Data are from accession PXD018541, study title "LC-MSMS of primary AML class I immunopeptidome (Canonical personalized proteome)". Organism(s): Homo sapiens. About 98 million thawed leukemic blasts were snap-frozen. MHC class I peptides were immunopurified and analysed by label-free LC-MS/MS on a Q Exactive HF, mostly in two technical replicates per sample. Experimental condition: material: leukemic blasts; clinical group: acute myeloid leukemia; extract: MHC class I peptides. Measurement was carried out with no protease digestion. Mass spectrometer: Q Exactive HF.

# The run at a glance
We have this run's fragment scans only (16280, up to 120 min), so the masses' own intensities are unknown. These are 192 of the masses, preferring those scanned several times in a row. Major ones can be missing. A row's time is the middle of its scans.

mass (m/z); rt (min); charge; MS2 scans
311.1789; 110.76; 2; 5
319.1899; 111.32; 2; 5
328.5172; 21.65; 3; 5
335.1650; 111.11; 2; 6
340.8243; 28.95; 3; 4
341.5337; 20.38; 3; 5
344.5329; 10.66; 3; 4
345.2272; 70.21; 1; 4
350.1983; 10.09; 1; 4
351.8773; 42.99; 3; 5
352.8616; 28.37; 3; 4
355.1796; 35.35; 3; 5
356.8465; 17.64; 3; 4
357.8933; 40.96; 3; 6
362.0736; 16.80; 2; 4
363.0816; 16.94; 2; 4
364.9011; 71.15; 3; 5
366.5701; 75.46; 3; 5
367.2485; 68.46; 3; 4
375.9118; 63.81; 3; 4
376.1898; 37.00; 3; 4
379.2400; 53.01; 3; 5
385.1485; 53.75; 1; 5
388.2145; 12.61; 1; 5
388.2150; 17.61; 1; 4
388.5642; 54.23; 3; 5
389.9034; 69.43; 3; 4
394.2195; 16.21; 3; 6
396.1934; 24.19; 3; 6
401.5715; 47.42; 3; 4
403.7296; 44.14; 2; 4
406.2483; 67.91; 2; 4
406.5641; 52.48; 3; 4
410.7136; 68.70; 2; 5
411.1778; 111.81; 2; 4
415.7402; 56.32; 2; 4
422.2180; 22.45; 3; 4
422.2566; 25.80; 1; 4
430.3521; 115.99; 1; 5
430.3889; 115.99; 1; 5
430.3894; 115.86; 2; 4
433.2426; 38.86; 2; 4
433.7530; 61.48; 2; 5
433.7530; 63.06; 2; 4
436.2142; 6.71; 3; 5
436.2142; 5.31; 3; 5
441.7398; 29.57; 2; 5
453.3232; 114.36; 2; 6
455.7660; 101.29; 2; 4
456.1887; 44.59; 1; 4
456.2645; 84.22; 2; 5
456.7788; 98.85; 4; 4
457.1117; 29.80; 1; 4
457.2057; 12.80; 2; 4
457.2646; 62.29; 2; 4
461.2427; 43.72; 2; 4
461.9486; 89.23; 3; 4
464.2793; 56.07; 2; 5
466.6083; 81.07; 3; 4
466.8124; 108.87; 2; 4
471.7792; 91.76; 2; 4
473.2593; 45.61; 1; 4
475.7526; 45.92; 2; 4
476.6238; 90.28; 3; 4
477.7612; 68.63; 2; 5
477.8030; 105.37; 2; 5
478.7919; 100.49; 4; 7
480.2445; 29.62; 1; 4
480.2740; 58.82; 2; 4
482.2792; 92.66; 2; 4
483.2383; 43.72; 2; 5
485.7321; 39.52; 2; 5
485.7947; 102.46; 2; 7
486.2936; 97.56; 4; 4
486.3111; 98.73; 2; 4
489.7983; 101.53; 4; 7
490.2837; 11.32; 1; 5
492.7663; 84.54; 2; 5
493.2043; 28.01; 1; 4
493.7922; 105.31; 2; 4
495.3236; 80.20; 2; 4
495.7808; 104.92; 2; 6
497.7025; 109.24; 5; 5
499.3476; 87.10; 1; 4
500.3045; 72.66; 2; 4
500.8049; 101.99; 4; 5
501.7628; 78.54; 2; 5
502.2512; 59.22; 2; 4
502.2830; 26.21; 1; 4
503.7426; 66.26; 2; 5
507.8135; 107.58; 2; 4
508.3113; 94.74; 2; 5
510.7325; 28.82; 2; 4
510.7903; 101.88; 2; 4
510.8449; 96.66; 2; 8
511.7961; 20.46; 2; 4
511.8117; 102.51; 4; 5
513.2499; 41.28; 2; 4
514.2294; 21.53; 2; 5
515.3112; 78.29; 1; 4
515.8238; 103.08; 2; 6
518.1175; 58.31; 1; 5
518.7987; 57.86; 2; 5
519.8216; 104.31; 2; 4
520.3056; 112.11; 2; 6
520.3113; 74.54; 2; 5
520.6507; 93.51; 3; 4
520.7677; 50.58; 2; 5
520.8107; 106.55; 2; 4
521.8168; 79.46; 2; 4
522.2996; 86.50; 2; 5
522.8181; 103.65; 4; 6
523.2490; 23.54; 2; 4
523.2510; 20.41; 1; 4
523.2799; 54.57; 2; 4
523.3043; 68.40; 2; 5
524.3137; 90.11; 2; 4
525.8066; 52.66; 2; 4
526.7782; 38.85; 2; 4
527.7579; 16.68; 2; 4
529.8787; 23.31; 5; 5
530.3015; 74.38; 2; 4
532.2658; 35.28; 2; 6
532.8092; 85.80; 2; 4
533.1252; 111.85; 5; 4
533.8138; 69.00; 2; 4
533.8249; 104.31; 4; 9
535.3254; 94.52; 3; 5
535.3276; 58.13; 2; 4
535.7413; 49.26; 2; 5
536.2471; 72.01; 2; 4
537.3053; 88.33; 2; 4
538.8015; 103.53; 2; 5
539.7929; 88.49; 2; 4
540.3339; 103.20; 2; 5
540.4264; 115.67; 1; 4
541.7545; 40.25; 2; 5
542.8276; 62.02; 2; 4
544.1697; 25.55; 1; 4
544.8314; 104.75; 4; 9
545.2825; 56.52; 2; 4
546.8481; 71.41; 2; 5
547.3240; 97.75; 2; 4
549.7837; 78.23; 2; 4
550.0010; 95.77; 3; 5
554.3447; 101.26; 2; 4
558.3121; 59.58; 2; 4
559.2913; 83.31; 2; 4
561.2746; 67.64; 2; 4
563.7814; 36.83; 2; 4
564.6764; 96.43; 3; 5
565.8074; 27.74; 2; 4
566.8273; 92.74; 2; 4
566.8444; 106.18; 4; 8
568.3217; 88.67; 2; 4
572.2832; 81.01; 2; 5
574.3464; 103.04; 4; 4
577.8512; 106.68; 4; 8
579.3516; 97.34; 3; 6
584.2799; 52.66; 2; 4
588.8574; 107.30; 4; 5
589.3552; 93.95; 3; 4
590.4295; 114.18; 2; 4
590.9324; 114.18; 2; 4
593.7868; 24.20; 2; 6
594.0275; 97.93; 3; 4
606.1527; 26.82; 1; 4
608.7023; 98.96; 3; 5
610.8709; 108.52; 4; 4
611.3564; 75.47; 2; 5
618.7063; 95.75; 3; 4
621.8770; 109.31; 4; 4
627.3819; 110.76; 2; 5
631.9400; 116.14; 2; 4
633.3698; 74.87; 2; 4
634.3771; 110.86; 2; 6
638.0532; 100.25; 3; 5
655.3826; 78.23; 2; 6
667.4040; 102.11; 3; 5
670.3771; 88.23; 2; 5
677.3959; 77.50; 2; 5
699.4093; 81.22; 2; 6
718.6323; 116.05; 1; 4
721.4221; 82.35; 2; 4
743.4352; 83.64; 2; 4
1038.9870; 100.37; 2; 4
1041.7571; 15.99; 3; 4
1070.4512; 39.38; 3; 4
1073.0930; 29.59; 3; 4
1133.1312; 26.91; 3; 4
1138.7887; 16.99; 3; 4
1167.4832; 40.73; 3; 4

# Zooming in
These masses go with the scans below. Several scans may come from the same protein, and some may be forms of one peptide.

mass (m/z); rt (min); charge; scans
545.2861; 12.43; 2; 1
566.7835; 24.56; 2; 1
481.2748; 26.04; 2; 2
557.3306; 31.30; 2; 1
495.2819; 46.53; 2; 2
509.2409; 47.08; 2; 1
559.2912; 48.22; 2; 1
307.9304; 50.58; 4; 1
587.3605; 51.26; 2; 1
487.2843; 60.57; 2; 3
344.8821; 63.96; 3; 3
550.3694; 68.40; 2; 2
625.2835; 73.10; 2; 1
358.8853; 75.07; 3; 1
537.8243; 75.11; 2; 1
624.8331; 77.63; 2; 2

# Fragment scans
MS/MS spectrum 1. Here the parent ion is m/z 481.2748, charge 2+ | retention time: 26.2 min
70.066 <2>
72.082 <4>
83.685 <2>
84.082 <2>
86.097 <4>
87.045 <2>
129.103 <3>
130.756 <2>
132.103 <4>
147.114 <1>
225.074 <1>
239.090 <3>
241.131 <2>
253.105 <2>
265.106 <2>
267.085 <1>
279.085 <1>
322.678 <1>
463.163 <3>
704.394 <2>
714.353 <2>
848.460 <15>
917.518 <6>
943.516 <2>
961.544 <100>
Sequence: TRTERSVL, probability 85%; something unlisted, probability 15%
Source protein: Ribosomal protein S6 kinase alpha-4 (RPS6KA4, O75676)
What each peak is: 961.54 parent, 86.10 imm. L/I, 72.08 imm. V, 132.10 y1, 704.39 y6, 714.35 b6-NH3, 241.13 b2-NH3, 322.68 b5 2+

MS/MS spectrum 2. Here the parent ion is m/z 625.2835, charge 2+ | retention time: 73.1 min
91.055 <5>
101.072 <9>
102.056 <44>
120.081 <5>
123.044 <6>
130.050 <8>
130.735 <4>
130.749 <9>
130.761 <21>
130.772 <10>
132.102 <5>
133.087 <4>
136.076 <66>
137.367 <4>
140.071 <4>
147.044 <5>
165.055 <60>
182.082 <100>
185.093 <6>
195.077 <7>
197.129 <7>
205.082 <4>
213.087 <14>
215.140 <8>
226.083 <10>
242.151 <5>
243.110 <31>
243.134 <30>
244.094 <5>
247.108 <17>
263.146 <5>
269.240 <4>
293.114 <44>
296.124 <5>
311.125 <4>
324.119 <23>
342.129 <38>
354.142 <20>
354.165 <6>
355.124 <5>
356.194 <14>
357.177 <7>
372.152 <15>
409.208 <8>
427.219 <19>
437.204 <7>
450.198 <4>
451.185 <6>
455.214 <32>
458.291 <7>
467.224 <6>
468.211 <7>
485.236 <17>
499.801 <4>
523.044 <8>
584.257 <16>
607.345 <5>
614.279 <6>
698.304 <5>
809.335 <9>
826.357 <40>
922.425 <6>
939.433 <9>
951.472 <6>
Sequence: [-17.0265]-QTELENQLEY, probability 99%
Source protein: Serine/threonine-protein kinase TAO3 (TAOK3, Q9H2K8)
What each peak is: 182.08 y1, 136.08 imm. Y, 293.11 y2-H2O, 102.06 imm. E, 826.36 b7, 342.13 b3, 455.21 b4, 243.11 NQ internal, 243.13 EL internal, 324.12 b3-H2O, 354.14 ENQ-H2O internal, 427.22 a4, 485.24 LENQ internal, 584.26 b5, 372.15 ENQ internal, 213.09 b2, 356.19 NQL internal, 226.08 EN-H2O internal, 101.07 imm. Q, 939.43 b8, 809.34 b7-NH3, 215.14 EL-CO internal, 437.20 b4-H2O, 195.08 b2-H2O, 357.18 LEN internal, 922.43 b8-NH3, 185.09 a2, 698.30 b6, 242.15 QL internal, 244.09 EN internal, 311.13 y2

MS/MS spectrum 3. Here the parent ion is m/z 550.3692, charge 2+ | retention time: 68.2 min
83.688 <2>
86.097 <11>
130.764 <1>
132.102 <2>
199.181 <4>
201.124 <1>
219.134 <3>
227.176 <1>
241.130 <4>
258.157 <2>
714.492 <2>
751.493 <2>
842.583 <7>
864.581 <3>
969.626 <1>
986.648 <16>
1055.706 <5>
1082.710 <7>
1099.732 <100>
Sequence: TRKIRLLSL, probability 99%
Source protein: Ubiquitin carboxyl-terminal hydrolase 48 (USP48, Q86UV5)
What each peak is: 1099.73 parent, 86.10 imm. L/I, 842.58 y7, 241.13 b2-NH3, 219.13 y2, 864.58 b7-NH3, 258.16 b2, 132.10 y1, 714.49 y6, 751.49 b6-NH3, 201.12 y2-H2O

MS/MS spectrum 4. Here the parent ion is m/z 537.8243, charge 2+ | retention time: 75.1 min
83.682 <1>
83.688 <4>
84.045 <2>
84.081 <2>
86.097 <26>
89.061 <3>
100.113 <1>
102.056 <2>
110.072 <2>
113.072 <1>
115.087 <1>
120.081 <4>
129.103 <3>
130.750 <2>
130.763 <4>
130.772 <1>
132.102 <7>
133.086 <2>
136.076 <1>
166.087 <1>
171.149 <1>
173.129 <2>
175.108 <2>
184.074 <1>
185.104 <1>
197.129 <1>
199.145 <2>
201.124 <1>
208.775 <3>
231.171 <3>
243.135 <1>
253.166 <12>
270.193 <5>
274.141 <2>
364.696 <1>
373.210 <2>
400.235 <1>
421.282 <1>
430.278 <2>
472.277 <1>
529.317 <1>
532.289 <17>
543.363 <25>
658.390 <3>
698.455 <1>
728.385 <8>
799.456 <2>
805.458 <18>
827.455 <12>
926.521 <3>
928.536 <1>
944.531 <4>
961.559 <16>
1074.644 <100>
Sequence: LRFDGRVVL, probability 99%
Source protein: Peroxisomal multifunctional enzyme type 2 (HSD17B4, P51659)
What each peak is: 1074.64 parent, 86.10 imm. L/I, 543.36 y5, 805.46 y7, 532.29 b4, 961.56 y8, 827.46 b7-NH3, 253.17 b2-NH3, 728.39 b6-NH3, 132.10 y1, 270.19 b2, 120.08 imm. F, 944.53 y8-NH3, 926.52 b8-NH3, 231.17 y2, 658.39 y6, 199.15 VV internal, 373.21 b6 2+, 171.15 VV-CO internal, 364.70 b6-NH3 2+, 472.28 b8 2+, 400.24 b3-NH3, 529.32 parent-NH3 2+

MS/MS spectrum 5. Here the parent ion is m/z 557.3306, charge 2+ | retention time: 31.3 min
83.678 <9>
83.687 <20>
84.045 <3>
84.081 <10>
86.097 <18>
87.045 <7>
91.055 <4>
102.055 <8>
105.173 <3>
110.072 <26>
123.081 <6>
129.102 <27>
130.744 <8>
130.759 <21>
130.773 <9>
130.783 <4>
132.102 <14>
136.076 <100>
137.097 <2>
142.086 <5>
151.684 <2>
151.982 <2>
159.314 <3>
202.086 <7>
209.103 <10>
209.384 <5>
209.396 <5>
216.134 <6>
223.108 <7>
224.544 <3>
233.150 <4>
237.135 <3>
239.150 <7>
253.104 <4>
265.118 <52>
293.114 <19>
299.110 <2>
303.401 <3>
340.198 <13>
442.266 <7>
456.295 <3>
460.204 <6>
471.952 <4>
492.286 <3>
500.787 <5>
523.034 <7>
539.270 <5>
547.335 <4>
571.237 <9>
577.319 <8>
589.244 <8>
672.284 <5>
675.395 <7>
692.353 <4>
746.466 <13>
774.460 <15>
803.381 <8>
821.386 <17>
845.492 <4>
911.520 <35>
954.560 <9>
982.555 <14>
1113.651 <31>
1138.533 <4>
Sequence: VRYKQVHAL, probability 98%
Source protein: DNA damage-regulated autophagy modulator protein 2 (DRAM2, Q6UX65)
What each peak is: 136.08 imm. Y, 911.52 b7, 1113.65 parent, 110.07 imm. H, 86.10 imm. L/I, 774.46 b6, 132.10 y1, 982.56 b8, 340.20 y3, 746.47 a6, 84.08 imm. K-NH3, 954.56 a8, 675.40 b5, 239.15 b2-NH3, 547.34 b4, 84.05 imm. Q-NH3

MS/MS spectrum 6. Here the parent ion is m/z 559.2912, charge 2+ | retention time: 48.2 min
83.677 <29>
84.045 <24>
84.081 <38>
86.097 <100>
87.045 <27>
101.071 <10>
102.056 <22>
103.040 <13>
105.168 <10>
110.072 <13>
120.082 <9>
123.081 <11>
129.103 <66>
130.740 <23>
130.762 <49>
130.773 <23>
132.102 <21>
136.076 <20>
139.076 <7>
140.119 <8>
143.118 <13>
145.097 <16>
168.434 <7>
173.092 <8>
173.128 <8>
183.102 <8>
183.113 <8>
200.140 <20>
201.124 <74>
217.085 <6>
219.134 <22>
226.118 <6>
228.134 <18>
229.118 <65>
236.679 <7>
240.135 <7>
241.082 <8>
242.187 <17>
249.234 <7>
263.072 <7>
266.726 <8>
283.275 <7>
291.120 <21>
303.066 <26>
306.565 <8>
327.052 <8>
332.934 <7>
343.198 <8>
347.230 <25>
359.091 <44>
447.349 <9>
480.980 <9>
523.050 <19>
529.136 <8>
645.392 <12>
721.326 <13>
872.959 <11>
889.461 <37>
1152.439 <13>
Sequence: VEEDGQLKSL, probability 99%
Source protein: DnaJ homolog subfamily B member 6 (DNAJB6, O75190)
What each peak is: 86.10 imm. L/I, 201.12 a2, 229.12 b2, 84.08 imm. K-NH3, 889.46 y8, 347.23 y3, 84.05 imm. E-H2O, 219.13 y2, 102.06 imm. E, 132.10 y1, 645.39 y6, 101.07 imm. Q

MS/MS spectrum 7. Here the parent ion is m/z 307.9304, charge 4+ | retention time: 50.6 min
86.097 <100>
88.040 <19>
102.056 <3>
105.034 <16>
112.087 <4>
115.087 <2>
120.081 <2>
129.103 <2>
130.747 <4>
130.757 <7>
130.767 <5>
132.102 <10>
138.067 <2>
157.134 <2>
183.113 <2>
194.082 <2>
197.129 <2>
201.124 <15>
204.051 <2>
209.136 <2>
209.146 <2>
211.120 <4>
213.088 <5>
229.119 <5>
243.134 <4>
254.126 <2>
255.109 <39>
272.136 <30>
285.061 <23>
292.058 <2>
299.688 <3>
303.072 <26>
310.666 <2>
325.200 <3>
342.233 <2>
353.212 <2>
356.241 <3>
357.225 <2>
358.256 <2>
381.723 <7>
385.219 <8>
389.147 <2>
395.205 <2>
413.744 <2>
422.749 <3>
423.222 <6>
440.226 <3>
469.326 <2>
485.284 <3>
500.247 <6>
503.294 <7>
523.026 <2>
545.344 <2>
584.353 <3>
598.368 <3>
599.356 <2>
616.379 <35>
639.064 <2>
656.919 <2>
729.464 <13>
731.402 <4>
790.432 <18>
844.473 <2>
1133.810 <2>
Sequence: DRLDLARKEL, probability 99%
Source protein: Coatomer subunit epsilon (COPE, O14579)
What each peak is: 86.10 imm. L/I, 255.11 b2-NH3, 616.38 y5, 272.14 b2, 88.04 a1, 201.12 LD-CO internal, 729.46 y6, 132.10 y1, 385.22 b3, 500.25 b4, 229.12 LD internal, 243.13 y2-H2O, 112.09 imm. R-NH3, 102.06 imm. E, 422.75 y7 2+, 485.28 ARKE internal, 299.69 y5-H2O 2+, 356.24 ARK internal, 598.37 y5-H2O, 357.23 a3, 254.13 b2-H2O, 599.36 y5-NH3, 413.74 y7-H2O 2+, 469.33 LARK internal, 545.34 y4

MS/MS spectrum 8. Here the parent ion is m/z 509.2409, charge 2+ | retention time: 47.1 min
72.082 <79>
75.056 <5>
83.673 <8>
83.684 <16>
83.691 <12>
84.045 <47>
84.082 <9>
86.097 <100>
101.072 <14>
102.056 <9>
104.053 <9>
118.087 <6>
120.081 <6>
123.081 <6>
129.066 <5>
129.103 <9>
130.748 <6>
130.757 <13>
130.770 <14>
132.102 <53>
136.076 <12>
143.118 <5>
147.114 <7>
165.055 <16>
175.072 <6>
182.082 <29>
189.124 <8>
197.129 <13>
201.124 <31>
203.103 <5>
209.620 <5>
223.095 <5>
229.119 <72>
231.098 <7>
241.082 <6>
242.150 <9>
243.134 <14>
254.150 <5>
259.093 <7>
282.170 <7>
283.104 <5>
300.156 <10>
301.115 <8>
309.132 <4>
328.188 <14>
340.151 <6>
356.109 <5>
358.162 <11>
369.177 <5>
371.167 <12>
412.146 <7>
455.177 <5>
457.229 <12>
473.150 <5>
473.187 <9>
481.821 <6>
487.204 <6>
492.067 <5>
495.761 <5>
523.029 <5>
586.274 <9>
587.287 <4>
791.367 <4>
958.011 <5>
Sequence: VEVEEDGQL, probability 99%
Source protein: DnaJ homolog subfamily B member 6 (DNAJB6, O75190) (or a close relative)
What each peak is: 86.10 imm. L/I, 72.08 imm. V, 229.12 b2, 132.10 y1, 84.05 imm. E-H2O, 201.12 a2, 101.07 imm. Q, 328.19 b3, 243.13 y2-NH3, 457.23 b4, 358.16 EVE internal, 300.16 y3-NH3, 102.06 imm. E, 586.27 b5, 473.19 VEED internal, 242.15 y2-H2O, 301.12 DGQ internal, 259.09 EE internal, 231.10 EE-CO internal, 241.08 EE-H2O internal, 487.20 EVEE internal, 340.15 EVE-H2O internal

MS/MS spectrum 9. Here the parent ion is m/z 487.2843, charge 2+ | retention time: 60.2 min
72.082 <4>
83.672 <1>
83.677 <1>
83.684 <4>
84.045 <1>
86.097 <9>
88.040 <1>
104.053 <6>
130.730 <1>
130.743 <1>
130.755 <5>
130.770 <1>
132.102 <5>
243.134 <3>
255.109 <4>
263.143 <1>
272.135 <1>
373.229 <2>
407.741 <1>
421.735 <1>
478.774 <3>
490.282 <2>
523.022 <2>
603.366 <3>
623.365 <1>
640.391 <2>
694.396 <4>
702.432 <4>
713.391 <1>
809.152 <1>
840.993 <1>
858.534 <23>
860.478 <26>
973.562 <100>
Sequence: DRVLRAML, probability 99%
Source protein: G1/S-specific cyclin-D1 (CCND1, P24385)
What each peak is: 973.56 parent, 858.53 y7, 86.10 imm. L/I, 104.05 imm. M, 132.10 y1, 255.11 b2-NH3, 694.40 b6-NH3, 702.43 y6, 72.08 imm. V, 603.37 y5, 478.77 parent-NH3 2+, 490.28 y4, 640.39 b5, 421.74 b7 2+, 272.14 b2, 623.37 b5-NH3, 263.14 y2, 88.04 a1

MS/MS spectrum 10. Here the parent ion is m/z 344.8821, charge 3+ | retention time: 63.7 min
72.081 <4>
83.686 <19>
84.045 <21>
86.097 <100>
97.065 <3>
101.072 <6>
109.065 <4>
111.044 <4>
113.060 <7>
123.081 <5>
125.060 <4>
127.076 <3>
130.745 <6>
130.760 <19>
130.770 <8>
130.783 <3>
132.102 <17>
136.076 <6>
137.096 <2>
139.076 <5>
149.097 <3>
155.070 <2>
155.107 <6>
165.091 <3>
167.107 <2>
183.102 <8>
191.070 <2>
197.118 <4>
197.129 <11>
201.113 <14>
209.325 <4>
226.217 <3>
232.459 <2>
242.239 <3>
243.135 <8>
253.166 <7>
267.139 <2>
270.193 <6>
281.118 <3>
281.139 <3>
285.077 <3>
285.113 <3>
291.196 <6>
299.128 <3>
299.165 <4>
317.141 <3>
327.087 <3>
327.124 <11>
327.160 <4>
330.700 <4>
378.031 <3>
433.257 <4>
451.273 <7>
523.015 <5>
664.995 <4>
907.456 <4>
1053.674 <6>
Sequence: IRYARIQL, probability 95%
Source protein: Lysine-specific demethylase 9 (RSBN1, Q5VWQ0) (or a close relative)
What each peak is: 86.10 imm. L/I, 84.05 imm. Q-NH3, 132.10 y1, 243.14 y2-NH3, 451.27 b7 2+, 253.17 b2-NH3, 270.19 b2, 101.07 imm. Q, 136.08 imm. Y, 330.70 b5 2+, 433.26 b3

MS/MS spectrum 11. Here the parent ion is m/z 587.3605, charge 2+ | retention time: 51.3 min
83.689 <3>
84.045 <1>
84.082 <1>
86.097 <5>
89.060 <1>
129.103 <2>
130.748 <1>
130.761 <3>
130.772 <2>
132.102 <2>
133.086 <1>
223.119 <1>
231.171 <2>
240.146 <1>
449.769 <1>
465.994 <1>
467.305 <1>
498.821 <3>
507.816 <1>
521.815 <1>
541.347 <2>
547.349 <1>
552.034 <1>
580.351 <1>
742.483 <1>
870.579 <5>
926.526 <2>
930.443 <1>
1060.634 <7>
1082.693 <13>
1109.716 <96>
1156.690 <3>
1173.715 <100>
Sequence: M[+15.9949]RKIREIVL, probability 90%
Source protein: CCR4-NOT transcription complex subunit 8 (CNOT8, Q9UFF9)
What each peak is: 1173.72 parent, 870.58 y7, 86.10 imm. L/I, 132.10 y1, 926.53 b7-NH3, 231.17 y2, 84.08 imm. K-NH3, 742.48 y6, 521.82 b8 2+, 240.15 b2-CH4SO, 84.05 imm. E-H2O

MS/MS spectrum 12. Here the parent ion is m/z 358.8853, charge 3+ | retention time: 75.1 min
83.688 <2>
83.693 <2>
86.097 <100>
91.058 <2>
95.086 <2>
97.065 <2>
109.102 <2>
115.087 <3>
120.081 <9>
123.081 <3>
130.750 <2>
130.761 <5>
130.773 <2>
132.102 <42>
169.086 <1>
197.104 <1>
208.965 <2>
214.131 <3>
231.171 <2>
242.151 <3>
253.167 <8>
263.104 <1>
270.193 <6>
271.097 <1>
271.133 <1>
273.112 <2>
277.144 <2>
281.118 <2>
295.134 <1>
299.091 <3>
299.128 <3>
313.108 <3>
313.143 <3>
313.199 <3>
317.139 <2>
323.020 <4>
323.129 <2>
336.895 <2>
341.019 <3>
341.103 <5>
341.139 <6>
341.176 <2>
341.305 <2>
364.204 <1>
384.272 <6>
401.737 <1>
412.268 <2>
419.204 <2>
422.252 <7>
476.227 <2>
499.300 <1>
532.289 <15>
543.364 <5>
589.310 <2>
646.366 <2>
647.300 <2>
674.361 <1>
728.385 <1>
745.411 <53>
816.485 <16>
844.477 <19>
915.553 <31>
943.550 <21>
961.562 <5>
Same neutral mass as scan 4, in a different charge state and at about the same time. Recurring here: that scan's b2, b4, y1, y2, y5 and y8.
Sequence: LRFDGRVVL, probability 99%
Source protein: Peroxisomal multifunctional enzyme type 2 (HSD17B4, P51659)
What each peak is: 86.10 imm. L/I, 745.41 b6, 132.10 y1, 915.55 a8, 943.55 b8, 844.48 b7, 816.49 a7, 532.29 b4, 120.08 imm. F, 253.17 b2-NH3, 270.19 b2, 961.56 y8, 543.36 y5, 214.13 GR internal, 313.20 GRV internal, 589.31 b5, 412.27 GRVV internal, 419.20 RFD internal, 476.23 RFDG internal, 231.17 y2, 263.10 FD internal, 364.20 b6-H2O 2+, 728.39 b6-NH3

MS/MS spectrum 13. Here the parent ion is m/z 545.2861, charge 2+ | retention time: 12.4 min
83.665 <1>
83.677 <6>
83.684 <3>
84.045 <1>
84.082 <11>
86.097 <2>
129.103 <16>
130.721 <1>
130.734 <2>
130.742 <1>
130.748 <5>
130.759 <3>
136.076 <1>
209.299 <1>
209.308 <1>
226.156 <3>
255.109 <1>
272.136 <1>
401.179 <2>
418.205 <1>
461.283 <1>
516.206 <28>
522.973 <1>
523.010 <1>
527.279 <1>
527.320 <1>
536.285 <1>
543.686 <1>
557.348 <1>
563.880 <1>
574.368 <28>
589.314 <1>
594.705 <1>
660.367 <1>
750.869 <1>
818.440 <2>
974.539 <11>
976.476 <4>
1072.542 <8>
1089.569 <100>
Sequence: DREDKRSAL, probability 99%
Source protein: Tyrosine-protein kinase BAZ1B (BAZ1B, Q9UIG0)
What each peak is: 1089.57 parent, 516.21 b4, 574.37 y5, 974.54 y8, 84.08 imm. K-NH3, 86.10 imm. L/I, 818.44 y7, 401.18 b3, 272.14 b2, 84.05 imm. E-H2O, 255.11 b2-NH3, 536.29 parent-H2O 2+

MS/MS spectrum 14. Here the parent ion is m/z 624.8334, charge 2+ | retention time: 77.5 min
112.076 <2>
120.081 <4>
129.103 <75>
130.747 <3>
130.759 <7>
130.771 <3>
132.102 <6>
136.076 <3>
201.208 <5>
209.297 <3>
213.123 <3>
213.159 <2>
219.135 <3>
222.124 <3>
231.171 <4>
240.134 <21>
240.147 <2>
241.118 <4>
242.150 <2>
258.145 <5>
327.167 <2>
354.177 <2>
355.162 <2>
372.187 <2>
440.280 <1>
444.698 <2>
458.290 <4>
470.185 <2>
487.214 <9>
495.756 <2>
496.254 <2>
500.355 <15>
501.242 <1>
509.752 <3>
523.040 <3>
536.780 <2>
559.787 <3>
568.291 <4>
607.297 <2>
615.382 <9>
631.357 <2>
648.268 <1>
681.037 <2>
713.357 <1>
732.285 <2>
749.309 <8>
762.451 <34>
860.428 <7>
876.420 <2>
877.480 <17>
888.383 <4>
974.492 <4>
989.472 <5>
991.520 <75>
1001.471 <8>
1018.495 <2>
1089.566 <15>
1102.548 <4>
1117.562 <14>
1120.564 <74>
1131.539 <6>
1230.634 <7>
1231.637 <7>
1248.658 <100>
Sequence: KENDFDRLVL, probability 99%
Source protein: Coatomer subunit epsilon (COPE, O14579)
What each peak is: 1248.66 parent, 991.52 y8, 1120.56 y9, 762.45 y6, 240.13 b2-H2O, 877.48 y7, 500.36 y4, 1089.57 a9, 1117.56 b9, 615.38 y5, 487.21 b4, 749.31 b6, 1001.47 b8-NH3, 132.10 y1, 258.15 b2, 1102.55 y9-H2O, 241.12 b2-NH3, 974.49 y8-NH3, 231.17 y2, 888.38 b7-NH3, 120.08 imm. F, 509.75 b8 2+, 1018.50 b8, 470.19 b4-NH3, 372.19 b3, 354.18 b3-H2O, 355.16 b3-NH3, 444.70 b7-NH3 2+, 732.29 b6-NH3, 213.16 y2-H2O, 501.24 b8-NH3 2+

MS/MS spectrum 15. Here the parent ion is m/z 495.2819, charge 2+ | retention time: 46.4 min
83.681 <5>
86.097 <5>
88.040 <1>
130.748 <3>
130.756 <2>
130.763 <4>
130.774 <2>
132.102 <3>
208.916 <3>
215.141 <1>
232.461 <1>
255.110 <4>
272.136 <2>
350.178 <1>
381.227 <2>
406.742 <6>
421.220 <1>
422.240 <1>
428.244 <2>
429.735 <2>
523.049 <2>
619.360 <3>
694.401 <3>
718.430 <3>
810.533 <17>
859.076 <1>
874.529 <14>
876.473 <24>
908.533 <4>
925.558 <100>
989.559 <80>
Relative to scan 9, the neutral mass is about 16.00 Da heavier. The peaks in common include scan 9's b2 and y1. Moved by the same mass, divided by the ion's charge: scan 9's b7 2+ to 429.74, y5 to 619.36, y6 to 718.43, y7 to 874.53.
Sequence: DRVLRAM[+15.9949]L, probability 90%
Source protein: G1/S-specific cyclin-D1 (CCND1, P24385)
What each peak is: 989.56 parent, 810.53 y7-CH4SO, 874.53 y7, 86.10 imm. L/I, 255.11 b2-NH3, 694.40 b6-NH3, 718.43 y6, 619.36 y5, 132.10 y1, 429.74 b7 2+, 272.14 b2, 421.22 b7-NH3 2+, 88.04 a1, 350.18 y3, 215.14 y2-CH4SO

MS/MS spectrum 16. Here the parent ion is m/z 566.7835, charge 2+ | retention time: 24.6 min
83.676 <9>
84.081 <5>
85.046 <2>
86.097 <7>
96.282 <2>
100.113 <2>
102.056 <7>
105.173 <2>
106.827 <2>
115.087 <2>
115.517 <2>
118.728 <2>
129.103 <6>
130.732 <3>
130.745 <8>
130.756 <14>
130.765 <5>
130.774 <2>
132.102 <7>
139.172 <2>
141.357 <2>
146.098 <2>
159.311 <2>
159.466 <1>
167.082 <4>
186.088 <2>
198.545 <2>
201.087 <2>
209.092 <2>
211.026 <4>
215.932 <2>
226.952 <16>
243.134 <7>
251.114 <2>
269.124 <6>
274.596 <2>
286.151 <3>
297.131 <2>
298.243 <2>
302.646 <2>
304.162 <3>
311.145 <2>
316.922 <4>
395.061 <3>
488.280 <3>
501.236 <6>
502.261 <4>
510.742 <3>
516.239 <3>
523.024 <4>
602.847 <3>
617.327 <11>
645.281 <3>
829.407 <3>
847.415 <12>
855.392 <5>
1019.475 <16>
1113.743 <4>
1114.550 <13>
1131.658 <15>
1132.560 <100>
Sequence: ERTEERAEL, probability 99%
Source protein: Tropomyosin alpha-3 chain (TPM3, P06753)
What each peak is: 1132.56 parent, 847.42 y7, 617.33 y5, 86.10 imm. L/I, 132.10 y1, 243.13 y2-H2O, 102.06 a1, 501.24 b8 2+, 269.12 b2-NH3, 855.39 b7-NH3, 502.26 y8 2+, 645.28 b5, 829.41 y7-H2O, 488.28 y4, 516.24 b4, 286.15 b2

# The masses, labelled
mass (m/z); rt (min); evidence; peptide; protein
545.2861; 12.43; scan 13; DREDKRSAL; BAZ1B
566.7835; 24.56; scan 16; ERTEERAEL; TPM3
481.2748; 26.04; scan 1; TRTERSVL; RPS6KA4
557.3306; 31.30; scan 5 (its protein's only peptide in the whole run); VRYKQVHAL; DRAM2 (rests on one peptide)
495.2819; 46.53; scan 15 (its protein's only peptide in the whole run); DRVLRAM[+15.9949]L; CCND1 (rests on one peptide)
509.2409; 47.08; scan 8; VEVEEDGQL; DNAJB6 (or a close relative)
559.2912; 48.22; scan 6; VEEDGQLKSL; DNAJB6
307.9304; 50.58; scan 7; DRLDLARKEL; COPE
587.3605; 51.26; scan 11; M[+15.9949]RKIREIVL; CNOT8
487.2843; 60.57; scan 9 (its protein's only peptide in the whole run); DRVLRAML; CCND1 (rests on one peptide)
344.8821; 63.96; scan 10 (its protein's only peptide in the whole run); IRYARIQL; RSBN1 (or a close relative) (rests on one peptide)
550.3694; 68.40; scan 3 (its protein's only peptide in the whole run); TRKIRLLSL; USP48 (rests on one peptide)
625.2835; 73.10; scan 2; [-17.0265]-QTELENQLEY; TAOK3
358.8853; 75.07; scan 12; LRFDGRVVL; HSD17B4
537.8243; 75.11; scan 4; LRFDGRVVL; HSD17B4
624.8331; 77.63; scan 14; KENDFDRLVL; COPE

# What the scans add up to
- Scans 6 and 8: 2 peptides of DnaJ homolog subfamily B member 6 (DNAJB6, O75190). These scans cover residues 216-227 of its 326 residues. 1 of the peptides could also come from a close relative.
- Scans 7 and 14: 2 peptides of Coatomer subunit epsilon (COPE, O14579). These scans cover residues 160-169 and 293-302 of its 308 residues.